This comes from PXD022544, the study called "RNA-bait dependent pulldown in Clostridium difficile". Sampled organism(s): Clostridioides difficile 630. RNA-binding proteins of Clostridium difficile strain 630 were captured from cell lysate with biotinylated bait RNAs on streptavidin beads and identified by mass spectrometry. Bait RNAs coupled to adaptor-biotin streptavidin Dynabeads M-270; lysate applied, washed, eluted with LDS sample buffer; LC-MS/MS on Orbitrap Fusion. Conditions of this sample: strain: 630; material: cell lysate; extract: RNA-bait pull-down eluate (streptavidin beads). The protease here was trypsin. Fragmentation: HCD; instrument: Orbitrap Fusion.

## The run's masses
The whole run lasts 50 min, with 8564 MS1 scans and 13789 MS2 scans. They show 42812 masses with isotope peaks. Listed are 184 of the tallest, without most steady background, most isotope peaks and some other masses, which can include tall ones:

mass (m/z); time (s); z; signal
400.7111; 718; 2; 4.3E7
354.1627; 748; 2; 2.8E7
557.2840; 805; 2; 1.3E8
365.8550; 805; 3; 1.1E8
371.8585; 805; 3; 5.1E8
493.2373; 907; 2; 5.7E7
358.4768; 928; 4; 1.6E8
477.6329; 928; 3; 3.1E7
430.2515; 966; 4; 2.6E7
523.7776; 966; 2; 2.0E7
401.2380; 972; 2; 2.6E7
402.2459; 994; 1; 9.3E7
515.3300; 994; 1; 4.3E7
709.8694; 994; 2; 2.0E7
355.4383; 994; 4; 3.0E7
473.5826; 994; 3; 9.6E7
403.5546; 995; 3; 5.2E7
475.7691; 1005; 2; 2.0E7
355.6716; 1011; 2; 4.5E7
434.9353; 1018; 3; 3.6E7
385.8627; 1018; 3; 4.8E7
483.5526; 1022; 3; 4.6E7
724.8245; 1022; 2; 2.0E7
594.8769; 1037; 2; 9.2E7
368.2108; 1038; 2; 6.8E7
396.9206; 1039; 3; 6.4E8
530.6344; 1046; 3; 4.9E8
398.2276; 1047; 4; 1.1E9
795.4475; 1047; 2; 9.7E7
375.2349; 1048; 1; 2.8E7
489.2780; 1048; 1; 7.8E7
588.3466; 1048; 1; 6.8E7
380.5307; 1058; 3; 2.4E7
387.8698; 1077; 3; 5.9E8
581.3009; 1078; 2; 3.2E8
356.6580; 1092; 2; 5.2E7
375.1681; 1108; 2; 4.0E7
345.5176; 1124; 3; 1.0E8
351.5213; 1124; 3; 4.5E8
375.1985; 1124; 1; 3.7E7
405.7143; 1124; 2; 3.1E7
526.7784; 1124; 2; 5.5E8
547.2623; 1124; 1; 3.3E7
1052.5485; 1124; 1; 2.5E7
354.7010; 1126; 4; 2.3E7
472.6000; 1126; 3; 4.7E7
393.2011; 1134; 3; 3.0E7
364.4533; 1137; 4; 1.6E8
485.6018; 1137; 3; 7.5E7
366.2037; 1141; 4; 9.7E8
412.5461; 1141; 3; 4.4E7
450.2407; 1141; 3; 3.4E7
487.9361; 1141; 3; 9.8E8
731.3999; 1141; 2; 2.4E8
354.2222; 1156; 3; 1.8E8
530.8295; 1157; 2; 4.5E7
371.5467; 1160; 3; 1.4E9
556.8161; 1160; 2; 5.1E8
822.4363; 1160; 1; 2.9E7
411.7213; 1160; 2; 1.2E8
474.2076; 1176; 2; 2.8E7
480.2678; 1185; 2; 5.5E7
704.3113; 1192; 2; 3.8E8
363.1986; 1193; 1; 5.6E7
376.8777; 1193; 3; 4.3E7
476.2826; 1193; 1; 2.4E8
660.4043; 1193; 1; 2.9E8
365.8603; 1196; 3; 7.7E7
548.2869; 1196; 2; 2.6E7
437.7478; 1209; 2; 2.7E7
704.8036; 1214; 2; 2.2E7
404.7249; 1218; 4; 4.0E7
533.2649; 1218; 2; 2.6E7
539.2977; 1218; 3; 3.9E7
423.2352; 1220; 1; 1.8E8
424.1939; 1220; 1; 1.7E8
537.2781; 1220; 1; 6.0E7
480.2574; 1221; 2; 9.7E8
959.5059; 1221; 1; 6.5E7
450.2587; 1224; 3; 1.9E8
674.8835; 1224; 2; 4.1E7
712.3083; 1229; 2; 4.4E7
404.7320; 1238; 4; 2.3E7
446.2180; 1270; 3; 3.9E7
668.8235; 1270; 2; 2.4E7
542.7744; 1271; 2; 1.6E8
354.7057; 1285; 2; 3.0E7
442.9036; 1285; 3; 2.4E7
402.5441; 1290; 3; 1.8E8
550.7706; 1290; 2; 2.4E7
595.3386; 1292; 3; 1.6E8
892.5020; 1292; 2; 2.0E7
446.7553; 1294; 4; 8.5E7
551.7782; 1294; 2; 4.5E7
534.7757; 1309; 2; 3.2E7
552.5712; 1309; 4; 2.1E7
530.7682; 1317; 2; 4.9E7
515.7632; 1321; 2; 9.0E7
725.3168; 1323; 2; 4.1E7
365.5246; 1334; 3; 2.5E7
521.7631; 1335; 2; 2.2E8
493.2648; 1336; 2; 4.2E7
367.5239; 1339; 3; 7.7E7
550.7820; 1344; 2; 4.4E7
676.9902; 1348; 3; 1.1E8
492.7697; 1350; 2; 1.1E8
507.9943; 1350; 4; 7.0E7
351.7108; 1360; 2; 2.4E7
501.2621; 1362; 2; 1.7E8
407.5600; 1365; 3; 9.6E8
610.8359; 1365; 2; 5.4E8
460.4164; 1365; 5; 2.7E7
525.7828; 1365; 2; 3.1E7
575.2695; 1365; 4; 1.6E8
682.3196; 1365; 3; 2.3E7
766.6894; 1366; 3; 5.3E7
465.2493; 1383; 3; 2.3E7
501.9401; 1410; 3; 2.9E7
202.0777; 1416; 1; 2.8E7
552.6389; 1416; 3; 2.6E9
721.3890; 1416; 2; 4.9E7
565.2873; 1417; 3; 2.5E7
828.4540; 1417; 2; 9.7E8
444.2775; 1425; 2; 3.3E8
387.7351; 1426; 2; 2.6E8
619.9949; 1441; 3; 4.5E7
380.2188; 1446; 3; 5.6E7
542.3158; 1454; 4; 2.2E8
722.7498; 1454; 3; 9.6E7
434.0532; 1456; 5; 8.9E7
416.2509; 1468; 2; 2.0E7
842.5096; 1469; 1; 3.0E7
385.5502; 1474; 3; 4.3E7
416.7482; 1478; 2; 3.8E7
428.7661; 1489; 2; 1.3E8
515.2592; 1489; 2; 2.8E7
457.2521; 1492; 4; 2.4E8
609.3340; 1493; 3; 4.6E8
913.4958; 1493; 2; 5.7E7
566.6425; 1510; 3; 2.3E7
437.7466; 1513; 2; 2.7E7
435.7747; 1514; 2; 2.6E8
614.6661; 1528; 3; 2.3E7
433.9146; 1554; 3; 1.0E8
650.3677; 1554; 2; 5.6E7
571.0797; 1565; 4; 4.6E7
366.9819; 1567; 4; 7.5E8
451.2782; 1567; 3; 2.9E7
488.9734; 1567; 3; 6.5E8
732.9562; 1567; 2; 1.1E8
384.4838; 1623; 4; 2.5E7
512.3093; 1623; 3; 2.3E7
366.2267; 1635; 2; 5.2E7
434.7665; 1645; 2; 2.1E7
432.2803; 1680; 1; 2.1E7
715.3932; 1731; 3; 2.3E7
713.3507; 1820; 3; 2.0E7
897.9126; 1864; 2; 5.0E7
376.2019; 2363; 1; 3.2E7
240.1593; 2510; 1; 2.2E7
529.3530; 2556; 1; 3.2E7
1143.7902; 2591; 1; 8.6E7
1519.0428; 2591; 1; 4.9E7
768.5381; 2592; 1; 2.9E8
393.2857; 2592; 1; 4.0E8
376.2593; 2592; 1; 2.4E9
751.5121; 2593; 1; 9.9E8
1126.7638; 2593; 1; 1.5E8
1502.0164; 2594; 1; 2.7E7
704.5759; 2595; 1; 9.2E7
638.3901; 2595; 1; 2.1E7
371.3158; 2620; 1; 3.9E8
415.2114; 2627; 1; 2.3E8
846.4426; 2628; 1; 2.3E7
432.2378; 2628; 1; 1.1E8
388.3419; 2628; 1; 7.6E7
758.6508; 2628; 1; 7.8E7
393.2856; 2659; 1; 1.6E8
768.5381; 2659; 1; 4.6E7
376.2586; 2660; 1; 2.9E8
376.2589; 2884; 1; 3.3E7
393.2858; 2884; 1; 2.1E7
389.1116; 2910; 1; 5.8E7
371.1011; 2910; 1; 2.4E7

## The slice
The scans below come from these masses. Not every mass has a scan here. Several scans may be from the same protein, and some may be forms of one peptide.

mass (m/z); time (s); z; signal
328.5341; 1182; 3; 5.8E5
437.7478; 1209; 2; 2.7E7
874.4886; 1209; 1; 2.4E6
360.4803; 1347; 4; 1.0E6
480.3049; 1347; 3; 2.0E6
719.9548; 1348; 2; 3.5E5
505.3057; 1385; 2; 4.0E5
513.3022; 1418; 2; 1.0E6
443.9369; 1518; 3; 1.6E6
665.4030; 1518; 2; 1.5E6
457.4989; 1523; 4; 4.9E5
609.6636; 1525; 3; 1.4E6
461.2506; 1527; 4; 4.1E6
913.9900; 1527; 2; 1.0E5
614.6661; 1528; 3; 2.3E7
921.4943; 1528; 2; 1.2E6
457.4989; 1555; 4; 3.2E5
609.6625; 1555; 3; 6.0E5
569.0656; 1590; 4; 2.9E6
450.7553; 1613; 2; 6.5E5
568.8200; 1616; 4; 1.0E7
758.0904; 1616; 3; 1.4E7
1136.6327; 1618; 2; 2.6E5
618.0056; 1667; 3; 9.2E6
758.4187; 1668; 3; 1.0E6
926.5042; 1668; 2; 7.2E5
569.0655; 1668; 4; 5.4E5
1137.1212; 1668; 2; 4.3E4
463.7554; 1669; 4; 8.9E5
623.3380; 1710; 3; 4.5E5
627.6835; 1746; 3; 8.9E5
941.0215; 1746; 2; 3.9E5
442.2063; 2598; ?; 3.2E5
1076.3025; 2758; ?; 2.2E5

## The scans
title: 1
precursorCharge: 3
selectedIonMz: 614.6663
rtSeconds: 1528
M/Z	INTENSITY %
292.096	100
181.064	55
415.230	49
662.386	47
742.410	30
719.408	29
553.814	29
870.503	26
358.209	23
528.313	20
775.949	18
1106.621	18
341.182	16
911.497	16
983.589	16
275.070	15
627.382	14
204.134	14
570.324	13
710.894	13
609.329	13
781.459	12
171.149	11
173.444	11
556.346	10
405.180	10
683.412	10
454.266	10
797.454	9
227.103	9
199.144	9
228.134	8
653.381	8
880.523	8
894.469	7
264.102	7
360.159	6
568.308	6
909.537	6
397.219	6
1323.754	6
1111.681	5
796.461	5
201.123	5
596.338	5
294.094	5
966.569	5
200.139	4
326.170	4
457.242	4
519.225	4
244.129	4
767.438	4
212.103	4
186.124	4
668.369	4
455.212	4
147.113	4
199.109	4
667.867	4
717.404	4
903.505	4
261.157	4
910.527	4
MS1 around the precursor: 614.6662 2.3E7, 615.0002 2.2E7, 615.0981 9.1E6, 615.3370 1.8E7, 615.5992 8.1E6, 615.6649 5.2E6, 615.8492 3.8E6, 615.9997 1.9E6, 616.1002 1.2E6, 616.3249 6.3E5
Proposed peptide: M(+31.99)QINPDKIKDVIGPGGK
How sure: 85%
Close rivals: n/a
Protein: Polyribonucleotide nucleotidyltransferase (pnp, Q18BI4)
Peaks accounted for: 147.113: y1 | 186.124: y2-H2O | 200.139: int IN-CO | 204.134: y2 | 212.103: int NP | 228.134: int IN | 244.129: y3-NH3 | 261.157: y3 | 264.102: a2 | 275.070: b2-NH3 | 292.096: b2 | 341.182: y4-NH3 | 358.209: y4 | 405.180: b3 | 415.230: y5 | 454.266: int PDKI | 519.225: b4 | 528.313: y6 | 556.346: y11++ | 627.382: y7 | 653.381: y13-H2O++ | 662.386: y13++ | 710.894: y14-NH3++ | 719.408: y14++ | 742.410: y8 | 767.438: y15-NH3++ | 775.949: y15++ | 870.503: y9 | 966.569: y10-NH3 | 983.589: y10 | 1111.681: y11 | 1323.754: y13

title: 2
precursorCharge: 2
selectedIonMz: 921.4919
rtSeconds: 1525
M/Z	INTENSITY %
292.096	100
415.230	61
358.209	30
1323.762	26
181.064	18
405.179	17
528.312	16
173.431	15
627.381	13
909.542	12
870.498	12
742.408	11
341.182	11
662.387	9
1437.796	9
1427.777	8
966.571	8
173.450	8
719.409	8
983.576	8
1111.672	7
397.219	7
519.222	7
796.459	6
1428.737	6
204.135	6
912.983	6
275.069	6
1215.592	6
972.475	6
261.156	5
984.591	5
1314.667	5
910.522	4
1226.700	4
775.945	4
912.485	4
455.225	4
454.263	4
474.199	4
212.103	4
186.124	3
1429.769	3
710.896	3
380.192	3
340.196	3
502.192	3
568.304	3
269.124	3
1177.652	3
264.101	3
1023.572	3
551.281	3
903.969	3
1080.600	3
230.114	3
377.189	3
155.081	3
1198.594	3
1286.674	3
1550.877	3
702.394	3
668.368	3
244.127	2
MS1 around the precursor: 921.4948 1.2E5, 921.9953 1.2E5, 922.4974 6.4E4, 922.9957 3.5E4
The same neutral mass as scan 1, at another charge and at about the same time. Shared peaks include that scan's y8, y9, y10, y11, y13, y13++, y14++ and y15++.
Proposed peptide: M(+31.99)QINPDKIKDVIGPGGK
How sure: 85%
Close rivals: n/a
Protein: Polyribonucleotide nucleotidyltransferase (pnp, Q18BI4)
Peaks accounted for: 155.081: int GP | 186.124: y2-H2O | 204.135: y2 | 212.103: int NP | 244.127: y3-NH3 | 261.156: y3 | 264.101: a2 | 269.124: int GPGG | 275.069: b2-NH3 | 292.096: b2 | 340.196: y4-H2O | 341.182: y4-NH3 | 358.209: y4 | 377.189: a3 | 405.179: b3 | 415.230: y5 | 454.263: int PDKI | 455.225: int NPDK | 502.192: b4-NH3 | 519.222: b4 | 528.312: y6 | 627.381: y7 | 662.387: y13++ | 710.896: y14-NH3++ | 719.409: y14++ | 742.408: y8 | 775.945: y15++ | 870.498: y9 | 912.485: prec-H2O++ | 912.983: prec-NH3++ | 966.571: y10-NH3 | 972.475: b8 | 983.576: y10 | 1111.672: y11 | 1198.594: b10-NH3 | 1215.592: b10 | 1226.700: y12 | 1286.674: a11 | 1314.667: b11 | 1323.762: y13 | 1427.777: b12 | 1437.796: y14 | 1550.877: y15

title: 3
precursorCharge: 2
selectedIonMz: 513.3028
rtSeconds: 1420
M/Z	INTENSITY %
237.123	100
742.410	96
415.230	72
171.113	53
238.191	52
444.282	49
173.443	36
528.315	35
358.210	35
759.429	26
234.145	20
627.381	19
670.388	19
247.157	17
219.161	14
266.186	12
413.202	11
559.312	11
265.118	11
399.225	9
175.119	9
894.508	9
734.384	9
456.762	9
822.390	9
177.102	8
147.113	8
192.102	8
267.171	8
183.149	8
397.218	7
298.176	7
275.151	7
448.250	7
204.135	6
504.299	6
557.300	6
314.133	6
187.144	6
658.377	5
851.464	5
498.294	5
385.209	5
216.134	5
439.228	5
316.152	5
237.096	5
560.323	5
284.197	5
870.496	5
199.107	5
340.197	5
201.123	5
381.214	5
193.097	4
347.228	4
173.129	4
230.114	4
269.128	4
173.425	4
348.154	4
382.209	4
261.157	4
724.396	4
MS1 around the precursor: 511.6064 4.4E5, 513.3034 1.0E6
Compared with scan 2, this peptide measures about 816.38 Da lighter. The peaks in common include scan 2's y2, y3, y4, y5, y6, y7 and y8. Moved by the same mass: scan 2's b10 to 399.225 (b3 here), b11 to 498.294 (b4 here).
Proposed peptide: IK(+42.01)DVIGPGGK
How sure: 85%
Close rivals: (+42.01)-IKDVIGPGGK, 5%
Same sequence; the site is what is uncertain.
Protein: Polyribonucleotide nucleotidyltransferase (pnp, Q18BI4)
Fragments explained for the first candidate: 147.113: y1 | 204.135: y2 | 261.157: y3 | 266.186: b2-H2O | 267.171: b2-NH3 | 284.197: b2 | 340.197: y4-H2O | 358.210: y4 | 381.214: b3-H2O | 385.209: int K(+42.01)DV | 399.225: b3 | 415.230: y5 | 448.250: y9-NH3++ | 456.762: y9++ | 498.294: b4 | 504.299: prec-H2O++ | 528.315: y6 | 627.381: y7 | 724.396: y8-H2O | 742.410: y8 | 894.508: y9-H2O

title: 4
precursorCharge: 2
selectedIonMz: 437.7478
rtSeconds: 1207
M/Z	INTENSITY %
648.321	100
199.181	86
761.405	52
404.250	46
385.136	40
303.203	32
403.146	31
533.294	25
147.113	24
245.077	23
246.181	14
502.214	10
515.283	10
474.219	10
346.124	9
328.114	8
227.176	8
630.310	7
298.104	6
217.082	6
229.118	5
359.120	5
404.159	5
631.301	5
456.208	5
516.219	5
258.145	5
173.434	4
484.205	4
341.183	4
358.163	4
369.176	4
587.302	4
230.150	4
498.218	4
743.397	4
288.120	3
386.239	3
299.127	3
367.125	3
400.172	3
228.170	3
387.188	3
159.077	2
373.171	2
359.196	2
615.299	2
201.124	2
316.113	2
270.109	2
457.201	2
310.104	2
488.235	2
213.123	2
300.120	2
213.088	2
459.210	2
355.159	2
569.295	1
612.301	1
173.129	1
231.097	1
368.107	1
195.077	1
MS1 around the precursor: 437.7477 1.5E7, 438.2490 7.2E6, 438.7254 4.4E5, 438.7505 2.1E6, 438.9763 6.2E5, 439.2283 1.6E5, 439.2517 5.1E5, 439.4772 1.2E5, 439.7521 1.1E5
Proposed peptide: IIDETGVK
How sure: 99%
Close rivals: n/a
Protein: Polyribonucleotide nucleotidyltransferase (pnp, Q18BI4)
Peaks accounted for: 147.113: y1 | 159.077: int TG | 199.181: a2 | 201.124: int ID-CO | 213.088: int ET-H2O | 217.082: int DE-CO | 227.176: b2 | 228.170: y2-H2O | 229.118: int ID | 231.097: int ET | 245.077: int DE | 246.181: y2 | 258.145: y5-H2O++ | 270.109: int ETG-H2O | 288.120: int ETG | 303.203: y3 | 328.114: int DET-H2O | 346.124: int DET | 358.163: int IDE | 386.239: y4-H2O | 387.188: int ETGV | 403.146: int DETG | 404.250: y4 | 459.210: int IDET | 515.283: y5-H2O | 533.294: y5 | 630.310: y6-H2O | 648.321: y6 | 743.397: y7-H2O | 761.405: y7

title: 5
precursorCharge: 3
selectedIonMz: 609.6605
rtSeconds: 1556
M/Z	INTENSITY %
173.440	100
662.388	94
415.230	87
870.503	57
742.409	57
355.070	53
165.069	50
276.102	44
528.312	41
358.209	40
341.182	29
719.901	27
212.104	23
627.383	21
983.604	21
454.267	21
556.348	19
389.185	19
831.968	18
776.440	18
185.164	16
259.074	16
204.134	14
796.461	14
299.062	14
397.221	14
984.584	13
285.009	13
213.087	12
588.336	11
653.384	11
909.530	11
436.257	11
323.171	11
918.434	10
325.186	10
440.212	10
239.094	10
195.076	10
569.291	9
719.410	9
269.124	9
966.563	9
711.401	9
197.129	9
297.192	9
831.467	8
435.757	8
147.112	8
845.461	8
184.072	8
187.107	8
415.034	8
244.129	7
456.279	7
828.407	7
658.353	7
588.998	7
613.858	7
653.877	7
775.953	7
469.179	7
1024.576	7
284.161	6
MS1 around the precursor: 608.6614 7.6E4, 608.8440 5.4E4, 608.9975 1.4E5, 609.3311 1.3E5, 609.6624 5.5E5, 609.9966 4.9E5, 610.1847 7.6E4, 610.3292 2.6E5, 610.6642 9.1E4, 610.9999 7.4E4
Against scan 2, this peptide measures about 15.01 Da lighter. Shared peaks include that scan's y2, y4, y5, y6, y7, y8, y9 and y13++.
Proposed peptide: M(+15.99)QIN(+0.98)PDKIKDVIGPGGK
How sure: 99%
Close rivals: n/a
Protein: Polyribonucleotide nucleotidyltransferase (pnp, Q18BI4)
Peaks accounted for: 147.112: y1 | 187.107: y2-NH3 | 204.134: y2 | 212.104: b2-CH4SO | 213.087: int N(+0.98)P | 244.129: y3-NH3 | 259.074: b2-NH3 | 269.124: int GPGG | 276.102: b2 | 325.186: b3-CH4SO | 341.182: y4-NH3 | 358.209: y4 | 389.185: b3 | 415.230: y5 | 435.757: y9++ | 440.212: b4-CH4SO | 454.267: int PDKI | 456.279: int IKDV | 528.312: y6 | 556.348: y11++ | 613.858: y12++ | 627.383: y7 | 653.384: y13-H2O++ | 653.877: y13-NH3++ | 662.388: y13++ | 719.901: y14++ | 742.409: y8 | 776.440: y15++ | 831.467: y16-H2O++ | 870.503: y9 | 966.563: y10-NH3

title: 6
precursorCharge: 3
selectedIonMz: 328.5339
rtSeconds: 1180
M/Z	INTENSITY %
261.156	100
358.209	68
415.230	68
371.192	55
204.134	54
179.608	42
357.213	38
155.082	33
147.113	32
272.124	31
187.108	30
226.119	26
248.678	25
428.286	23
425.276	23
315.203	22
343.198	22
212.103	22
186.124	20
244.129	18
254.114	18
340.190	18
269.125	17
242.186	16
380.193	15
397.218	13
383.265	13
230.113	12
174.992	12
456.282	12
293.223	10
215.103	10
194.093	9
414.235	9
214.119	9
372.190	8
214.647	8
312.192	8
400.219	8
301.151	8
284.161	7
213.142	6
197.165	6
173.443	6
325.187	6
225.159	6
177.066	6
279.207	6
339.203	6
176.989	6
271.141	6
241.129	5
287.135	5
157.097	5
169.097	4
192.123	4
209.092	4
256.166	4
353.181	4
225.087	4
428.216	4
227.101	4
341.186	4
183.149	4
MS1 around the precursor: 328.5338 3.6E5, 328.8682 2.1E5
Relative to scan 3, the neutral mass is about 42.01 Da lighter. Shared peaks include that scan's y1, y2, y3, y4 and y5. Moved by the same mass: scan 3's b2 to 242.186, b3 to 357.213, b4 to 456.282.
Proposed peptide: IKDVIGPGGK
How sure: 99%
Close rivals: n/a
Protein: Polyribonucleotide nucleotidyltransferase (pnp, Q18BI4)
Peaks accounted for: 147.113: y1 | 155.082: int GP | 179.608: y4++ | 186.124: y2-H2O | 187.108: y2-NH3 | 204.134: y2 | 212.103: int GPG | 215.103: int DV | 225.159: b2-NH3 | 242.186: b2 | 244.129: y3-NH3 | 261.156: y3 | 269.125: int GPGG | 325.187: int IGPG | 339.203: b3-H2O | 340.190: b3-NH3 | 341.186: y4-NH3 | 343.198: int KDV | 357.213: b3 | 358.209: y4 | 415.230: y5 | 428.286: a4 | 456.282: b4

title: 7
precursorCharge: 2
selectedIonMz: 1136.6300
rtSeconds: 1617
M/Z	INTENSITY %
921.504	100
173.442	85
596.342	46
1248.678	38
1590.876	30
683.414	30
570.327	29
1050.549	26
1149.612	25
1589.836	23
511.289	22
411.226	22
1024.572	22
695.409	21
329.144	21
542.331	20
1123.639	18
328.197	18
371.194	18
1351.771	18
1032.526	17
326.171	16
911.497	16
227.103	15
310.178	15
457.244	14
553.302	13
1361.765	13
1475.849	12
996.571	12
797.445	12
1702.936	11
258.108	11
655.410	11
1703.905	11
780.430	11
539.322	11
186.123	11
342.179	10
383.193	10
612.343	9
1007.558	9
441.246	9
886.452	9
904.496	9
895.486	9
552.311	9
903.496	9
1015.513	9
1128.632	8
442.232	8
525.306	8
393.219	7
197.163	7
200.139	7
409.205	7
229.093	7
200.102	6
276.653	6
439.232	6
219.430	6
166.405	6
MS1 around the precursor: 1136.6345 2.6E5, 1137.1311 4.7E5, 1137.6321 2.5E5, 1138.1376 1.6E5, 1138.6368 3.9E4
Proposed peptide: KAQELINNIVVEPEVGKTYK
How sure: 99%
Close rivals: n/a
Protein: Polyribonucleotide nucleotidyltransferase (pnp, Q18BI4)
Peaks accounted for: 186.123: int GK | 200.102: int AQ | 200.139: b2 | 227.103: int EP | 229.093: int NN | 258.108: int QE | 310.178: y2 | 326.171: int VEP | 328.197: b3 | 329.144: int AQE | 342.179: int INN | 371.194: int QEL | 383.193: int PEVG | 393.219: y3-H2O | 411.226: y3 | 439.232: b4-H2O | 441.246: int NNIV | 442.232: int AQEL | 457.244: b4 | 511.289: int PEVGK | 539.322: y4 | 542.331: a5 | 552.311: b5-H2O | 553.302: b5-NH3 | 570.327: b5 | 596.342: y5 | 655.410: a6 | 683.414: b6 | 695.409: y6 | 780.430: b7-NH3 | 797.445: b7 | 903.496: y8-H2O | 904.496: y8-H2O isotope | 911.497: b8 | 921.504: y8 | 1007.558: b9-NH3 | 1024.572: b9 | 1032.526: y9-H2O | 1050.549: y9 | 1123.639: b10 | 1149.612: y10 | 1248.678: y11 | 1351.771: b12 | 1361.765: y12 | 1589.836: y14 | 1702.936: y15

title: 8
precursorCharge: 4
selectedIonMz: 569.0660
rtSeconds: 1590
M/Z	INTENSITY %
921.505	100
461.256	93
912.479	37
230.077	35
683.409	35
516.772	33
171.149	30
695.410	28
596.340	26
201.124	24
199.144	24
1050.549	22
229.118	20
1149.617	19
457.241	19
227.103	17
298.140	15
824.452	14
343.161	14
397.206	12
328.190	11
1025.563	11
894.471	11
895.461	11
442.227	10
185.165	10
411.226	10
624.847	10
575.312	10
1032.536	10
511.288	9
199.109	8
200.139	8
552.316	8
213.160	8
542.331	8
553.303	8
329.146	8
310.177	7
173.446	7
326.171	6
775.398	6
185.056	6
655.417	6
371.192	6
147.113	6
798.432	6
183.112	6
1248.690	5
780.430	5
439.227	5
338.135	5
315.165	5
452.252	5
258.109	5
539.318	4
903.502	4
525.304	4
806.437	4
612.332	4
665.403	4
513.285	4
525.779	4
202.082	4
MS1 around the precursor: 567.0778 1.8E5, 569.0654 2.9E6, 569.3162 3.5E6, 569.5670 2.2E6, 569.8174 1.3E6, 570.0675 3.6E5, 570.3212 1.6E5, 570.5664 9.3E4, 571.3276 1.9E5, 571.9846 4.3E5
Relative to scan 7, the neutral mass is about 0.99 Da heavier. Recurring here: that scan's y3, y4, y5, y6, y8, y9, y10 and y11. Moved by the same mass: that scan's b7 to 798.432, b8 to 912.479, b9 to 1025.563.
Proposed peptide: KAQELIN(+0.98)NIVVEPEVGKTYK
How sure: 80%
Close rivals: KAQELINN(+0.98)IVVEPEVGKTYK, 20%
Same sequence; the site is what is uncertain.
Protein: Polyribonucleotide nucleotidyltransferase (pnp, Q18BI4)
Fragments explained for the first candidate: 147.113: y1 | 171.149: int VV-CO | 183.112: b2-NH3 | 185.165: int IV-CO | 199.109: int EP-CO | 199.144: int VV | 200.139: b2 | 201.124: int IN(+0.98)-CO | 202.082: int N(+0.98)N-CO | 213.160: int IV | 227.103: int EP | 229.118: int IN(+0.98) | 230.077: int N(+0.98)N | 258.109: int QE | 310.177: y2 | 326.171: int VEP | 329.146: int AQE | 343.161: int IN(+0.98)N | 371.192: int QEL | 411.226: y3 | 439.227: b4-H2O | 442.227: int AQEL | 452.252: y8-H2O++ | 457.241: b4 | 461.256: y8++ | 511.288: int PEVGK | 513.285: b9++ | 516.772: y9-H2O++ | 525.779: y9++ | 539.318: y4 | 552.316: b5-H2O | 553.303: b5-NH3 | 575.312: y10++ | 596.340: y5 | 612.332: int PEVGKT | 624.847: y11++ | 655.417: a6 | 665.403: b6-H2O | 683.409: b6 | 695.410: y6 | 780.430: b7-H2O | 798.432: b7 | 806.437: y7-H2O | 824.452: y7 | 894.471: b8-H2O | 895.461: b8-NH3 | 903.502: y8-H2O | 912.479: b8 | 921.505: y8 | 1025.563: b9 | 1032.536: y9-H2O | 1050.549: y9 | 1149.617: y10 | 1248.690: y11

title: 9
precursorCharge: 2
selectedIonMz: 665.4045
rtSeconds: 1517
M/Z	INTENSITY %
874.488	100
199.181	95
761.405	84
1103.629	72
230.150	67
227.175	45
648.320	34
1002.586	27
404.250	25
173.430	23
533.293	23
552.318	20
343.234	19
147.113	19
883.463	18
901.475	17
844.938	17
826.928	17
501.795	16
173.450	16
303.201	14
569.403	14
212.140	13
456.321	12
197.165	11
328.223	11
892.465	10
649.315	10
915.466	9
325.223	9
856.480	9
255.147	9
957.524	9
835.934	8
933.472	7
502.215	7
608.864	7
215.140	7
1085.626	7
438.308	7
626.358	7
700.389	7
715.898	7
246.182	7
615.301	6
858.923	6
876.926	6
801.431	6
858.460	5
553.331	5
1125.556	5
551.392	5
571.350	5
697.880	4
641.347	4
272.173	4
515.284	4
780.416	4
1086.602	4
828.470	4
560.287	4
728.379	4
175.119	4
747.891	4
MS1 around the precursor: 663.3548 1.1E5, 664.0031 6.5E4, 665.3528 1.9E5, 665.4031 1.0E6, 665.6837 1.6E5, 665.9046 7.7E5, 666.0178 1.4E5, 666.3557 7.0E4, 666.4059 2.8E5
Compared with scan 4, the neutral mass is about 455.31 Da heavier. The peaks in common include scan 4's b2, y1, y2, y3, y4, y5, y6 and y7.
Proposed peptide: IITKIIDETGVK
How sure: 99%
Close rivals: n/a
Protein: Polyribonucleotide nucleotidyltransferase (pnp, Q18BI4)
Peaks accounted for: 147.113: y1 | 199.181: a2 | 212.140: int TK-H2O | 215.140: int IT | 227.175: b2 | 230.150: int TK | 246.182: y2 | 303.201: y3 | 325.223: int ITK-H2O | 328.223: b3 | 343.234: int ITK | 404.250: y4 | 438.308: b4-H2O | 456.321: b4 | 501.795: y9++ | 515.284: y5-H2O | 533.293: y5 | 551.392: b5-H2O | 552.318: y10++ | 569.403: b5 | 608.864: y11++ | 648.320: y6 | 761.405: y7 | 856.480: y8-H2O | 874.488: y8 | 1002.586: y9 | 1085.626: y10-H2O | 1086.602: y10-NH3 | 1103.629: y10

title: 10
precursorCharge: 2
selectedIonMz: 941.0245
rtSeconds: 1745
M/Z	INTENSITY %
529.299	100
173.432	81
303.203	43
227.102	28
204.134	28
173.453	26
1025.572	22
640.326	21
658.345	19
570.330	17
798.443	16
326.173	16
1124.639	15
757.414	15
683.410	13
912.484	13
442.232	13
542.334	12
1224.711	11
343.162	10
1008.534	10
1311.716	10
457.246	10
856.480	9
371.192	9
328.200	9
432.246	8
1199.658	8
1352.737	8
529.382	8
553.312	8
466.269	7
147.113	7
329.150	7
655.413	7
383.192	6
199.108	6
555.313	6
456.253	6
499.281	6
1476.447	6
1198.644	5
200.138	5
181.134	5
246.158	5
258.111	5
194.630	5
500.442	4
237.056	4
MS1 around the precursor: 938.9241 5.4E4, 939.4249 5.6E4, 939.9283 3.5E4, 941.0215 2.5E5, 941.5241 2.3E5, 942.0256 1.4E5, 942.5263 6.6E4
Relative to scan 7, the neutral mass is about 391.21 Da lighter. Recurring here: that scan's b2, b3, b4, b5 and b6. Moved by the same mass: scan 7's y14 to 1198.644 (y11 here), y15 to 1311.716 (y12 here).
Proposed peptide: KAQELIN(+0.98)NIVVEPEVGK
How sure: 90%
Close rivals: KAQELINN(+0.98)IVVEPEVGK, 5%
Same sequence; the site is what is uncertain.
Protein: Polyribonucleotide nucleotidyltransferase (pnp, Q18BI4)
Fragments explained for the first candidate: 147.113: y1 | 199.108: int EP-CO | 200.138: b2 | 204.134: y2 | 227.102: int EP | 258.111: int QE | 303.203: y3 | 326.173: int VEP | 328.200: b3 | 329.150: int AQE | 343.162: int IN(+0.98)N | 371.192: int QEL | 383.192: int PEVG | 432.246: y4 | 442.232: int AQEL | 457.246: b4 | 529.299: y5 | 542.334: a5 | 570.330: b5 | 640.326: y6-H2O | 655.413: a6 | 658.345: y6 | 683.410: b6 | 757.414: y7 | 798.443: b7 | 856.480: y8 | 912.484: b8 | 1008.534: b9-NH3 | 1025.572: b9 | 1124.639: b10 | 1198.644: y11 | 1311.716: y12 | 1352.737: b12

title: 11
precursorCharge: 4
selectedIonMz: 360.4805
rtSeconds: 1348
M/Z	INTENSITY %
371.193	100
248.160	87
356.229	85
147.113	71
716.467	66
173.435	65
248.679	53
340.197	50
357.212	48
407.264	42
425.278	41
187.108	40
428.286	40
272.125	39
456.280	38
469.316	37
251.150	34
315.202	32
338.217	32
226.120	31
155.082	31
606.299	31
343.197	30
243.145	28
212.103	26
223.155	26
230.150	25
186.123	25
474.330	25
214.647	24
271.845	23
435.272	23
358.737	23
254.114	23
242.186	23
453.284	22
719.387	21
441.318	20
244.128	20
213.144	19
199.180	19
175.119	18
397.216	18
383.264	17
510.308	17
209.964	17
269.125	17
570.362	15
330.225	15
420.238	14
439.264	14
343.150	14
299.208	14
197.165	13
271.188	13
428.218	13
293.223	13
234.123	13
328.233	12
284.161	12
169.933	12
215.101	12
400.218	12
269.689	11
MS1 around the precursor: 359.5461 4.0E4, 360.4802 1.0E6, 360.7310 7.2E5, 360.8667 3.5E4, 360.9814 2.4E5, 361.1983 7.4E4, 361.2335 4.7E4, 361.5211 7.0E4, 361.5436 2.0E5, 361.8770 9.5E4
Against scan 6, this peptide measures about 455.31 Da heavier. Recurring here: that scan's b2, b3, b4 and y1. Moved by the same mass, divided by the ion's charge: scan 6's y3 to 716.467 (y7 here), y4++ to 407.264 (y8++ here).
Proposed peptide: IKDVIGPGGKIITK
How sure: 99%
Close rivals: n/a
Protein: Polyribonucleotide nucleotidyltransferase (pnp, Q18BI4)
Peaks accounted for: 147.113: y1 | 212.103: int GPG | 230.150: y2-H2O | 242.186: b2 | 243.145: int GGK | 248.160: y2 | 269.125: int GPGG | 271.845: y8+++ | 299.208: int GKI | 330.225: y6++ | 340.197: int PGGK | 343.197: int KDV | 356.229: int GGKI | 357.212: b3 | 358.737: y7++ | 407.264: y8++ | 428.286: a4 | 453.284: int PGGKI | 456.280: b4 | 474.330: y4 | 716.467: y7

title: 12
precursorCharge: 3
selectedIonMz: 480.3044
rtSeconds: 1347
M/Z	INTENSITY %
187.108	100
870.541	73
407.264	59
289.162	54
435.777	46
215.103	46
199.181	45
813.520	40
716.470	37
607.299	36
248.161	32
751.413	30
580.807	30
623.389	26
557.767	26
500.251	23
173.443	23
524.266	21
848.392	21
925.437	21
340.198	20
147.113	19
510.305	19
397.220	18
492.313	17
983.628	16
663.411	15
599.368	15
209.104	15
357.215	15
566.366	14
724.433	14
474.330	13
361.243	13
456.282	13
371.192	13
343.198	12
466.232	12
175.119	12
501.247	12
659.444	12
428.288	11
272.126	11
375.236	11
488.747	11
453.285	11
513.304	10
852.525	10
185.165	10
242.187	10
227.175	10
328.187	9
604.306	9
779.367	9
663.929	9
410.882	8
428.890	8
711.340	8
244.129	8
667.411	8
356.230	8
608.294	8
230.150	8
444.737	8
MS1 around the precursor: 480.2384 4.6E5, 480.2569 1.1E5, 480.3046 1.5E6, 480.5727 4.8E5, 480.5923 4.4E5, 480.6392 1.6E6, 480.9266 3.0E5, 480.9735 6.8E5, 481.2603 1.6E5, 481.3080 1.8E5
The same neutral mass as scan 11, in a different charge state and at about the same time. The peaks in common include that scan's b2, b3, b4, y1, y2, y4, y7 and y8++.
Proposed peptide: IKDVIGPGGKIITK
How sure: 99%
Close rivals: n/a
Protein: Polyribonucleotide nucleotidyltransferase (pnp, Q18BI4)
Peaks accounted for: 147.113: y1 | 230.150: y2-H2O | 242.187: b2 | 248.161: y2 | 328.187: int DVI | 340.198: int PGGK | 343.198: int KDV | 356.230: int GGKI | 357.215: b3 | 361.243: y3 | 407.264: y8++ | 428.288: a4 | 435.777: y9++ | 453.285: int PGGKI | 456.282: b4 | 474.330: y4 | 492.313: y10++ | 566.366: int PGGKII | 599.368: y12++ | 659.444: y6 | 663.411: y13++ | 716.470: y7 | 813.520: y8 | 852.525: y9-H2O | 870.541: y9 | 983.628: y10

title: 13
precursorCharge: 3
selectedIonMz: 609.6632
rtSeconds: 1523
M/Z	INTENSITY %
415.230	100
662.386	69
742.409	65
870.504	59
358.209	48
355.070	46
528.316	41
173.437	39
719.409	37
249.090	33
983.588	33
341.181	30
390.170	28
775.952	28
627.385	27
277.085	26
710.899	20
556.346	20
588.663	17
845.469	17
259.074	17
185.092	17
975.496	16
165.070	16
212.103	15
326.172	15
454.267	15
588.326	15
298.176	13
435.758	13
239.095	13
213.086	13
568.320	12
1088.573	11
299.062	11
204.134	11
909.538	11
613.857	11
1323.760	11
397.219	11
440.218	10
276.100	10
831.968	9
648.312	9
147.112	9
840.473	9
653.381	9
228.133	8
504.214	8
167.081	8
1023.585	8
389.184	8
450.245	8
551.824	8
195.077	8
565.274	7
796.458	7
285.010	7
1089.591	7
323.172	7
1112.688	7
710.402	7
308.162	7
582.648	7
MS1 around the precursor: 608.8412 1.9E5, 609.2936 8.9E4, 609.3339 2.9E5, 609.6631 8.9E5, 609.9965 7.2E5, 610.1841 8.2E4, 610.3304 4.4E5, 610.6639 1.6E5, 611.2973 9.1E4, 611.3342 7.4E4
The same precursor as scan 5. A modification may sit on another residue here, which would move the fragments between the two sites. Recurring here: scan 5's y6, y7, y8, y9, y9++, y11++, y12++ and y13++.
Proposed peptide: M(+15.99)Q(+0.98)INPDKIKDVIGPGGK
How sure: 98%
Close rivals: n/a
Protein: Polyribonucleotide nucleotidyltransferase (pnp, Q18BI4)
Peaks accounted for: 147.112: y1 | 204.134: y2 | 212.103: int NP | 213.086: b2-CH4SO | 228.133: int IN | 249.090: a2 | 259.074: b2-H2O | 277.085: b2 | 326.172: b3-CH4SO | 341.181: y4-NH3 | 358.209: y4 | 390.170: b3 | 415.230: y5 | 435.758: y9++ | 440.218: b4-CH4SO | 454.267: int PDKI | 504.214: b4 | 528.316: y6 | 556.346: y11++ | 588.326: prec-CH4SO+++ | 588.663: prec-CH4SO+++ isotope | 613.857: y12++ | 627.385: y7 | 653.381: y13-H2O++ | 662.386: y13++ | 710.402: y14-H2O++ | 710.899: y14-NH3++ | 719.409: y14++ | 742.409: y8 | 775.952: y15++ | 831.968: y16-NH3++ | 840.473: y16++ | 870.504: y9 | 983.588: y10 | 1323.760: y13

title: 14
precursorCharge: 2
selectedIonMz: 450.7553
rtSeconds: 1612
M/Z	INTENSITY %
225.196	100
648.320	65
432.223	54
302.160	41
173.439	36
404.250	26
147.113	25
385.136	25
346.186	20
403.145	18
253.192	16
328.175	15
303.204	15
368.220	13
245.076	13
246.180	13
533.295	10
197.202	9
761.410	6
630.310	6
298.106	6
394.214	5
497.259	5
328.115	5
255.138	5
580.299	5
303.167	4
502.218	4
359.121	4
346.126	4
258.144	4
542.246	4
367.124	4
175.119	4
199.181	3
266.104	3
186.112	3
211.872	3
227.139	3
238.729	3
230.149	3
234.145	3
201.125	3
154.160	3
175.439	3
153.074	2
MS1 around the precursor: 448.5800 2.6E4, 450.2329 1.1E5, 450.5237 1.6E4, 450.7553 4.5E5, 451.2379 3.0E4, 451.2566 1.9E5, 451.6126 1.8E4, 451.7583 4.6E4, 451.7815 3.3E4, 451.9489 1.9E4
Against scan 4, the neutral mass is about 26.01 Da heavier. Recurring here: scan 4's y1, y2, y3, y4, y5, y6 and y7. Shifted by that mass: that scan's b2 to 253.192.
Proposed peptide: (+26.02)-IIDETGVK
How sure: 85%
Close rivals: n/a
Protein: Polyribonucleotide nucleotidyltransferase (pnp, Q18BI4)
Peaks accounted for: 147.113: y1 | 225.196: a2 | 245.076: int DE | 246.180: y2 | 253.192: b2 | 258.144: y5-H2O++ | 303.204: y3 | 328.115: int DET-H2O | 346.126: int DET | 368.220: b3 | 403.145: int DETG | 404.250: y4 | 497.259: b4 | 533.295: y5 | 580.299: b5-H2O | 630.310: y6-H2O | 648.320: y6 | 761.410: y7

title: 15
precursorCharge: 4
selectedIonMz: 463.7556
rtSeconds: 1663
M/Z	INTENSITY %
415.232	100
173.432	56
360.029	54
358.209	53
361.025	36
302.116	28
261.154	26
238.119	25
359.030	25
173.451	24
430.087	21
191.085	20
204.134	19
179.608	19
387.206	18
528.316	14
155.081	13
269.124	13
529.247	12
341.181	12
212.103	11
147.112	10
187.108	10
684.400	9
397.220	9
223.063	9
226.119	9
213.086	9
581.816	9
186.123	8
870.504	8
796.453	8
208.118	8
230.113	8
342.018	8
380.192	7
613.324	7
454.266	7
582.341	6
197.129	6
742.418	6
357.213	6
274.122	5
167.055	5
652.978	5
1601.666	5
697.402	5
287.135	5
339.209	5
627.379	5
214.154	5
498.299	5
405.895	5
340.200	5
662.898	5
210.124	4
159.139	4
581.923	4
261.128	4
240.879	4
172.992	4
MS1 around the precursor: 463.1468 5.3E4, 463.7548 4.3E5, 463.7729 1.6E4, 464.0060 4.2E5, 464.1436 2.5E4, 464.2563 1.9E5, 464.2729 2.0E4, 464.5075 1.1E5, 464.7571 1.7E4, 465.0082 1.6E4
Against scan 3, the neutral mass is about 826.40 Da heavier. The peaks in common include that scan's y1, y2, y3, y4, y5, y6, y7 and y8.
Proposed peptide: (+42.01)-MQINPDKIKDVIGPGGK
How sure: 90%
Close rivals: n/a
Protein: Polyribonucleotide nucleotidyltransferase (pnp, Q18BI4)
Peaks accounted for: 147.112: y1 | 155.081: int GP | 179.608: y4++ | 186.123: y2-H2O | 187.108: y2-NH3 | 204.134: y2 | 208.118: y5++ | 212.103: int NP | 213.086: int PD | 261.154: y3 | 269.124: int GPGG | 274.122: a2 | 302.116: b2 | 340.200: y4-H2O | 341.181: y4-NH3 | 357.213: int DKI | 358.209: y4 | 387.206: a3 | 415.232: y5 | 454.266: int PDKI | 528.316: y6 | 529.247: b4 | 613.324: b10++ | 627.379: y7 | 742.418: y8 | 870.504: y9

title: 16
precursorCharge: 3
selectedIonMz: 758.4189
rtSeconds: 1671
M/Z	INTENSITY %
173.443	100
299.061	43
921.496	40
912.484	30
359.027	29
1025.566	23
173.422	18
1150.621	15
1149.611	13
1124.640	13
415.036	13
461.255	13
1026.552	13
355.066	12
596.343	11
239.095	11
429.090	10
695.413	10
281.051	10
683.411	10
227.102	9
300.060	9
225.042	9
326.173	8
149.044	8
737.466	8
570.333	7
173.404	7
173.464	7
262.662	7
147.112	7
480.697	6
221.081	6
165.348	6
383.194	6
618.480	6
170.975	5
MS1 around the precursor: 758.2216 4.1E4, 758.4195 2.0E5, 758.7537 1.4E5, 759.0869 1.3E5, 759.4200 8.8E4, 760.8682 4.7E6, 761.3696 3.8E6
Against scan 7, the neutral mass is about 0.99 Da heavier. Shared peaks include scan 7's b5, b6, y5, y6, y8 and y10. Shifted by that mass: that scan's b8 to 912.484, b9 to 1025.566, b10 to 1124.640.
Proposed peptide: KAQELINN(+0.98)IVVEPEVGKTYK
How sure: 60%
Close rivals: KAQELIN(+0.98)NIVVEPEVGKTYK, 25%
Same sequence; the site is what is uncertain.
Protein: Polyribonucleotide nucleotidyltransferase (pnp, Q18BI4)
Fragments explained for the first candidate: 147.112: y1 | 326.173: int VEP | 383.194: int PEVG | 461.255: y8++ | 570.333: b5 | 596.343: y5 | 683.411: b6 | 695.413: y6 | 912.484: b8 | 921.496: y8 | 1025.566: b9 | 1124.640: b10 | 1149.611: y10 | 1150.621: y10 isotope

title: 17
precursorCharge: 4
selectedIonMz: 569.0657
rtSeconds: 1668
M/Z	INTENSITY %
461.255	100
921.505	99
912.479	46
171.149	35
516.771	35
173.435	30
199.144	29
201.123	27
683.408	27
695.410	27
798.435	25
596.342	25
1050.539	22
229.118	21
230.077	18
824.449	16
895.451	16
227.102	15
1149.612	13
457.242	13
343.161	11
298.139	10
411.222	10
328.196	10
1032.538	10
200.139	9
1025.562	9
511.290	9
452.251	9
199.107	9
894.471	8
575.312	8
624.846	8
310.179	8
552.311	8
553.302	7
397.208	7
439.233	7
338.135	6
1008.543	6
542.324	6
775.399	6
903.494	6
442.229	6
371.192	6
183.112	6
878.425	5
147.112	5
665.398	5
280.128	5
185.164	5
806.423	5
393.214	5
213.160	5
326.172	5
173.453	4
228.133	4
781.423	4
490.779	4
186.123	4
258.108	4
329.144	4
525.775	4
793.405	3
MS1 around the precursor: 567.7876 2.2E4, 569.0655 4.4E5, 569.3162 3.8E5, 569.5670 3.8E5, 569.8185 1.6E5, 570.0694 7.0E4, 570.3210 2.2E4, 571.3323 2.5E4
Against scan 7, the neutral mass is about 0.99 Da heavier. Recurring here: that scan's b6, y2, y3, y5, y6, y8, y9 and y10. Moved by the same mass: scan 7's b7 to 798.435, b8 to 912.479, b9 to 1025.562.
Proposed peptide: KAQELIN(+0.98)NIVVEPEVGKTYK
How sure: 95%
Close rivals: n/a
Protein: Polyribonucleotide nucleotidyltransferase (pnp, Q18BI4)
Peaks accounted for: 147.112: y1 | 171.149: int VV-CO | 183.112: b2-NH3 | 185.164: int IV-CO | 186.123: int GK | 199.107: int EP-CO | 199.144: int VV | 200.139: b2 | 201.123: int IN(+0.98)-CO | 213.160: int IV | 227.102: int EP | 228.133: int NI | 229.118: int IN(+0.98) | 230.077: int N(+0.98)N | 258.108: int QE | 310.179: y2 | 326.172: int VEP | 328.196: b3 | 329.144: int AQE | 343.161: int IN(+0.98)N | 371.192: int QEL | 393.214: y3-H2O | 411.222: y3 | 439.233: b4-H2O | 442.229: int AQEL | 452.251: y8-H2O++ | 457.242: b4 | 461.255: y8++ | 511.290: int PEVGK | 516.771: y9-H2O++ | 525.775: y9++ | 552.311: b5-H2O | 553.302: b5-NH3 | 575.312: y10++ | 596.342: y5 | 624.846: y11++ | 665.398: b6-H2O | 683.408: b6 | 695.410: y6 | 798.435: b7 | 824.449: y7 | 894.471: b8-H2O | 895.451: b8-NH3 | 903.494: y8-H2O | 912.479: b8 | 921.505: y8 | 1008.543: b9-NH3 | 1025.562: b9 | 1032.538: y9-H2O | 1050.539: y9 | 1149.612: y10

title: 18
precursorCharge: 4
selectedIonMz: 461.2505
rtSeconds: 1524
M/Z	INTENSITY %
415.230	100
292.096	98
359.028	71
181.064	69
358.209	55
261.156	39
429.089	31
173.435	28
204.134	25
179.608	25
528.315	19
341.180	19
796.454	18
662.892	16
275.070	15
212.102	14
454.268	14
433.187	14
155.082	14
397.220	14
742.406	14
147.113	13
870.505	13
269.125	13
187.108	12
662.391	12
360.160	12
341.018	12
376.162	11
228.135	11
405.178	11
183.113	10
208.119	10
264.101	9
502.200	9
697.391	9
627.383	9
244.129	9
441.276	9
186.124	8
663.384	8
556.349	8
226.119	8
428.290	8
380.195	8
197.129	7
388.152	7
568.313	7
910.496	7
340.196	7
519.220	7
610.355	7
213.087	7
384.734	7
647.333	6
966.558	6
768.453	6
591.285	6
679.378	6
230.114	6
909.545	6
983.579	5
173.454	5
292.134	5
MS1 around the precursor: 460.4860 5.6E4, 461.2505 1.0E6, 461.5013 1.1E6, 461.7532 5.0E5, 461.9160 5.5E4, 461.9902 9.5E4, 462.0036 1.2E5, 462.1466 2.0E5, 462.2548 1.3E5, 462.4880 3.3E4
The same neutral mass as scan 2, at another charge and at about the same time. Shared peaks include scan 2's y3, y4, y5, y6, y7, y8, y9 and y13++.
Proposed peptide: M(+31.99)QINPDKIKDVIGPGGK
How sure: 85%
Close rivals: n/a
Protein: Polyribonucleotide nucleotidyltransferase (pnp, Q18BI4)
Peaks accounted for: 147.113: y1 | 155.082: int GP | 179.608: y4++ | 186.124: y2-H2O | 187.108: y2-NH3 | 204.134: y2 | 208.119: y5++ | 212.102: int NP | 213.087: int PD | 228.135: int IN | 244.129: y3-NH3 | 261.156: y3 | 264.101: a2 | 269.125: int GPGG | 275.070: b2-NH3 | 292.096: b2 | 340.196: y4-H2O | 341.180: y4-NH3 | 358.209: y4 | 388.152: b3-NH3 | 405.178: b3 | 415.230: y5 | 454.268: int PDKI | 502.200: b4-NH3 | 519.220: b4 | 528.315: y6 | 556.349: y11++ | 610.355: y7-NH3 | 627.383: y7 | 662.391: y13++ | 662.892: y13++ isotope | 697.391: int PDKIKD | 742.406: y8 | 870.505: y9 | 966.558: y10-NH3

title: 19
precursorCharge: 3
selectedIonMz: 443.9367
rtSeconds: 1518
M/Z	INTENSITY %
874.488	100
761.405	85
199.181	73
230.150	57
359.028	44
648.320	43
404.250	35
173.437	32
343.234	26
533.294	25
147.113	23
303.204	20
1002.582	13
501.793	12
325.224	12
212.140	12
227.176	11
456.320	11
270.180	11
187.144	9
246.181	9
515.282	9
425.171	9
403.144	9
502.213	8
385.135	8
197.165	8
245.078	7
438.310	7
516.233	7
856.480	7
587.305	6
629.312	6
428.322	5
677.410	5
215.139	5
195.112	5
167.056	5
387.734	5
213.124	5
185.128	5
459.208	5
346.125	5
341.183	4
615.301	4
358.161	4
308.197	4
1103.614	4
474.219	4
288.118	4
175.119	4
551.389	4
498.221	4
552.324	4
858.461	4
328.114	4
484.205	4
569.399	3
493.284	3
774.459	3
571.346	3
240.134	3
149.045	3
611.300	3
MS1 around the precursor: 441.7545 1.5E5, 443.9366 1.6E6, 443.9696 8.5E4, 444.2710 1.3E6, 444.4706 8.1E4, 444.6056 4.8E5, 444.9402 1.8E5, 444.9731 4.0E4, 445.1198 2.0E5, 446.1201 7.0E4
The same neutral mass as scan 9, at another charge and at about the same time. Recurring here: that scan's y4, y5, y6, y7, y8, y9, y9++ and y10++.
Proposed peptide: IITKIIDETGVK
How sure: 99%
Close rivals: n/a
Protein: Polyribonucleotide nucleotidyltransferase (pnp, Q18BI4)
Peaks accounted for: 147.113: y1 | 187.144: int IT-CO | 199.181: a2 | 212.140: int TK-H2O | 215.139: int IT | 227.176: b2 | 230.150: int TK | 245.078: int DE | 246.181: y2 | 288.118: int ETG | 303.204: y3 | 325.224: int ITK-H2O | 328.114: int DET-H2O | 343.234: int ITK | 346.125: int DET | 358.161: int IDE | 403.144: int DETG | 404.250: y4 | 428.322: a4 | 438.310: b4-H2O | 456.320: b4 | 459.208: int IDET | 493.284: y9-NH3++ | 501.793: y9++ | 515.282: y5-H2O | 533.294: y5 | 551.389: b5-H2O | 552.324: y10++ | 569.399: b5 | 648.320: y6 | 761.405: y7 | 856.480: y8-H2O | 874.488: y8 | 1002.582: y9

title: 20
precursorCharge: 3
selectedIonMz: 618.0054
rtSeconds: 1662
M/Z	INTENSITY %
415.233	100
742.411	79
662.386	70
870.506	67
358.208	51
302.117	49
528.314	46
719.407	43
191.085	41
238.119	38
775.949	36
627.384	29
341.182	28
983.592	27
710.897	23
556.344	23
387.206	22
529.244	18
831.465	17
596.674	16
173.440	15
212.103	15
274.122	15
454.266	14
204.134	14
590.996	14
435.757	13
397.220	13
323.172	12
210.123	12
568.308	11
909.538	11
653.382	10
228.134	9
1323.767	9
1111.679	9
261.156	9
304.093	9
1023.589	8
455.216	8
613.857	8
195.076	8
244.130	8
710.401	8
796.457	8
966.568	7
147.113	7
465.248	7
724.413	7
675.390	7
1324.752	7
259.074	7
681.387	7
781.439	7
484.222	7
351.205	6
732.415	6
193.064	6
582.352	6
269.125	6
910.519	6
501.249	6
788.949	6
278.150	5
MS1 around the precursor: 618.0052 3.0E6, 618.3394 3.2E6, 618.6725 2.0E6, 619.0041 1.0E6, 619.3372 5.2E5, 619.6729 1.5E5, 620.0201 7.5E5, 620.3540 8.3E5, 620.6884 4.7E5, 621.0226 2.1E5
Relative to scan 13, this peptide measures about 25.03 Da heavier. The peaks in common include that scan's y9++, y10, y11++, y12++, y13, y13++, y14++ and y15++. Moved by the same mass: that scan's b2 to 302.117, b4 to 529.244.
Proposed peptide: (+26.02)-M(+15.99)QINPDKIKDVIGPGGK
How sure: 85%
Close rivals: n/a
Protein: Polyribonucleotide nucleotidyltransferase (pnp, Q18BI4)
Peaks accounted for: 147.113: y1 | 204.134: y2 | 212.103: int NP | 228.134: int IN | 238.119: b2-CH4SO | 244.130: y3-NH3 | 261.156: y3 | 269.125: int GPGG | 274.122: a2 | 302.117: b2 | 341.182: y4-NH3 | 351.205: b3-CH4SO | 358.208: y4 | 387.206: a3 | 415.233: y5 | 435.757: y9++ | 454.266: int PDKI | 465.248: b4-CH4SO | 501.249: a4 | 528.314: y6 | 529.244: b4 | 556.344: y11++ | 596.674: prec-CH4SO+++ | 613.857: y12++ | 627.384: y7 | 653.382: y13-H2O++ | 662.386: y13++ | 710.897: y14-NH3++ | 719.407: y14++ | 742.411: y8 | 775.949: y15++ | 831.465: y16-NH3++ | 870.506: y9 | 966.568: y10-NH3 | 983.592: y10 | 1111.679: y11 | 1323.767: y13

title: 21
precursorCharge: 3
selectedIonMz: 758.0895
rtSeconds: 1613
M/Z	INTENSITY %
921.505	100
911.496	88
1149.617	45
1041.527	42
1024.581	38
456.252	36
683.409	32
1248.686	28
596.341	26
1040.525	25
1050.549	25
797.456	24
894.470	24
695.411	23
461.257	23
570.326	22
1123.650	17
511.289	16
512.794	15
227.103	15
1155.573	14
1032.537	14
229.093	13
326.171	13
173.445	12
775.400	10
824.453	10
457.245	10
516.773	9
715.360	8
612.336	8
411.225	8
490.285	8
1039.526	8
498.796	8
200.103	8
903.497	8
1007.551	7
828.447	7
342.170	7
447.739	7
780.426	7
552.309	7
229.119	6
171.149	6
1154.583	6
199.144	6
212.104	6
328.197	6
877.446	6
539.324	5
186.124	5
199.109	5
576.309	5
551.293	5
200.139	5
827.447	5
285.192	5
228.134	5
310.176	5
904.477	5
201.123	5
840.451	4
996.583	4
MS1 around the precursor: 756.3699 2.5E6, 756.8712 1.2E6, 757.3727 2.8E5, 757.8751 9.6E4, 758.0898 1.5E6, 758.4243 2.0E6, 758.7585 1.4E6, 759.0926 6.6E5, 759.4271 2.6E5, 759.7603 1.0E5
The same neutral mass as scan 7, in a different charge state and at about the same time. Shared peaks include that scan's y3, y4, y5, y6, y8, y9, y10 and y11.
Proposed peptide: KAQELINNIVVEPEVGKTYK
How sure: 99%
Close rivals: n/a
Protein: Polyribonucleotide nucleotidyltransferase (pnp, Q18BI4)
Peaks accounted for: 171.149: int VV-CO | 186.124: int GK | 199.109: int EP-CO | 199.144: int VV | 200.103: int AQ | 200.139: b2 | 201.123: int VE-CO | 227.103: int EP | 228.134: int IN | 229.093: int NN | 229.119: int VE | 285.192: int VGK | 310.176: y2 | 326.171: int VEP | 328.197: b3 | 411.225: y3 | 447.739: b8-NH3++ | 456.252: b8++ | 457.245: b4 | 461.257: y8++ | 511.289: int PEVGK | 512.794: b9++ | 516.773: y9-H2O++ | 539.324: y4 | 552.309: b5-H2O | 570.326: b5 | 596.341: y5 | 612.336: int PEVGKT | 683.409: b6 | 695.411: y6 | 780.426: b7-NH3 | 797.456: b7 | 824.453: y7 | 894.470: b8-NH3 | 903.497: y8-H2O | 904.477: y8-NH3 | 911.496: b8 | 921.505: y8 | 996.583: a9 | 1007.551: b9-NH3 | 1024.581: b9 | 1032.537: y9-H2O | 1050.549: y9 | 1123.650: b10 | 1149.617: y10 | 1248.686: y11

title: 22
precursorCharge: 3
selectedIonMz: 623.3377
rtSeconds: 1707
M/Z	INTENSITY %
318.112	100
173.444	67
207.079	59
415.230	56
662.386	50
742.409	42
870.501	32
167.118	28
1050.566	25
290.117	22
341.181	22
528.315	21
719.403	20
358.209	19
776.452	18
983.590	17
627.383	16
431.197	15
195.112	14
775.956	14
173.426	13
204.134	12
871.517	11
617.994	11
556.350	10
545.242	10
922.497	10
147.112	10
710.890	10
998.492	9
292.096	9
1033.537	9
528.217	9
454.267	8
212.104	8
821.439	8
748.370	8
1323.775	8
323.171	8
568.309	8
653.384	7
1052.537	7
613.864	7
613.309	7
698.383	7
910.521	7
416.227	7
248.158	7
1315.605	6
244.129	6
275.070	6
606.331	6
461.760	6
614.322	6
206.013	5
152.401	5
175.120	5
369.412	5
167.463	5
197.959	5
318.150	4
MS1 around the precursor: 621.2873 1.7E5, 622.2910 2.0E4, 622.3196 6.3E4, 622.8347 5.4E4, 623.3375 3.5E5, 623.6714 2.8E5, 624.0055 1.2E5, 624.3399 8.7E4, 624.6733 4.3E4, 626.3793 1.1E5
Compared with scan 15, the neutral mass is about 16.00 Da heavier. Recurring here: that scan's y1, y2, y4, y5, y6, y7, y8 and y9. Moved by the same mass: scan 15's b2 to 318.112, b4 to 545.242.
Proposed peptide: (+42.01)-M(+15.99)QINPDKIKDVIGPGGK
How sure: 85%
Close rivals: n/a
Protein: Polyribonucleotide nucleotidyltransferase (pnp, Q18BI4)
Peaks accounted for: 147.112: y1 | 204.134: y2 | 212.104: int NP | 244.129: y3-NH3 | 290.117: a2 | 318.112: b2 | 341.181: y4-NH3 | 358.209: y4 | 415.230: y5 | 431.197: b3 | 454.267: int PDKI | 528.217: b4-NH3 | 528.315: y6 | 545.242: b4 | 556.350: y11++ | 613.864: y12++ | 627.383: y7 | 653.384: y13-H2O++ | 662.386: y13++ | 710.890: y14-NH3++ | 719.403: y14++ | 742.409: y8 | 775.956: y15++ | 776.452: y15++ isotope | 870.501: y9 | 983.590: y10 | 998.492: b8 | 1323.775: y13

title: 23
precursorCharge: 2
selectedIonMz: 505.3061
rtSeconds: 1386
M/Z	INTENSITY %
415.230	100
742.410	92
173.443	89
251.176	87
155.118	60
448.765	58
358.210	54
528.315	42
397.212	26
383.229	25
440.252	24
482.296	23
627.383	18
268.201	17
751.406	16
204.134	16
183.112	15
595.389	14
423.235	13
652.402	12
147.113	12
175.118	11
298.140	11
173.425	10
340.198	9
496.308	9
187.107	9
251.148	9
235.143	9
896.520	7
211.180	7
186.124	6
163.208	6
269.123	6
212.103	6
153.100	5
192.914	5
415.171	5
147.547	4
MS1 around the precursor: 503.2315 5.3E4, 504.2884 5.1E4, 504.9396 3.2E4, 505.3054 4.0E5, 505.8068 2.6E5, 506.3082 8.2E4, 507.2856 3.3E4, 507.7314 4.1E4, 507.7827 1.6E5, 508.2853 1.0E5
Proposed peptide: unidentified

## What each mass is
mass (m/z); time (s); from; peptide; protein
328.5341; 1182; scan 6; IKDVIGPGGK; pnp
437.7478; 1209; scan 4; IIDETGVK; pnp
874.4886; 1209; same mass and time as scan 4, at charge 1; IIDETGVK; pnp
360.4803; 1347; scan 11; IKDVIGPGGKIITK; pnp
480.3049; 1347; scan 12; IKDVIGPGGKIITK; pnp
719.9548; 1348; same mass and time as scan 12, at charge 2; IKDVIGPGGKIITK; pnp
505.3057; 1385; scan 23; unassigned; -
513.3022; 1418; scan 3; IK(+42.01)DVIGPGGK (site uncertain); pnp
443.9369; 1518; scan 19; IITKIIDETGVK; pnp
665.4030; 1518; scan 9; IITKIIDETGVK; pnp
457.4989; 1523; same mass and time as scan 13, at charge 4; M(+15.99)Q(+0.98)INPDKIKDVIGPGGK; pnp
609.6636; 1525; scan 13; M(+15.99)Q(+0.98)INPDKIKDVIGPGGK; pnp
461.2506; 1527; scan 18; M(+31.99)QINPDKIKDVIGPGGK; pnp
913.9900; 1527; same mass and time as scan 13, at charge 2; M(+15.99)Q(+0.98)INPDKIKDVIGPGGK; pnp
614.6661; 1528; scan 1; M(+31.99)QINPDKIKDVIGPGGK; pnp
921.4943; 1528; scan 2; M(+31.99)QINPDKIKDVIGPGGK; pnp
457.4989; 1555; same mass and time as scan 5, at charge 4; M(+15.99)QIN(+0.98)PDKIKDVIGPGGK; pnp
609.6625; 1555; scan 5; M(+15.99)QIN(+0.98)PDKIKDVIGPGGK; pnp
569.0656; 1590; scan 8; KAQELIN(+0.98)NIVVEPEVGKTYK (site uncertain); pnp
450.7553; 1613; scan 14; (+26.02)-IIDETGVK; pnp
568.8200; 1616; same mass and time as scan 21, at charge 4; KAQELINNIVVEPEVGKTYK; pnp
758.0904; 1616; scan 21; KAQELINNIVVEPEVGKTYK; pnp
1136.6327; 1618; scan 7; KAQELINNIVVEPEVGKTYK; pnp
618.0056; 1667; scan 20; (+26.02)-M(+15.99)QINPDKIKDVIGPGGK; pnp
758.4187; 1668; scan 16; KAQELINN(+0.98)IVVEPEVGKTYK (site uncertain); pnp
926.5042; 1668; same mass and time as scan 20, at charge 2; (+26.02)-M(+15.99)QINPDKIKDVIGPGGK; pnp
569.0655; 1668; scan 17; KAQELIN(+0.98)NIVVEPEVGKTYK; pnp
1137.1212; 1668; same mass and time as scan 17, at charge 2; KAQELIN(+0.98)NIVVEPEVGKTYK; pnp
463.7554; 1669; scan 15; (+42.01)-MQINPDKIKDVIGPGGK; pnp
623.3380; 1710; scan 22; (+42.01)-M(+15.99)QINPDKIKDVIGPGGK; pnp
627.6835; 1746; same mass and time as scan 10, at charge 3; KAQELIN(+0.98)NIVVEPEVGK (site uncertain); pnp
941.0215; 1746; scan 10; KAQELIN(+0.98)NIVVEPEVGK (site uncertain); pnp
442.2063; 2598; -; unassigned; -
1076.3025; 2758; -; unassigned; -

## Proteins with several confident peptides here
- Scans 1, 2, 3, 4, 5, 6, 7, 8, 9, 10, 11, 12, 13, 14, 15, 16, 17, 18, 19, 20, 21 and 22: 7 peptides of Polyribonucleotide nucleotidyltransferase (pnp, Q18BI4). These scans cover residues 560-588 and 609-628 of its 703 residues.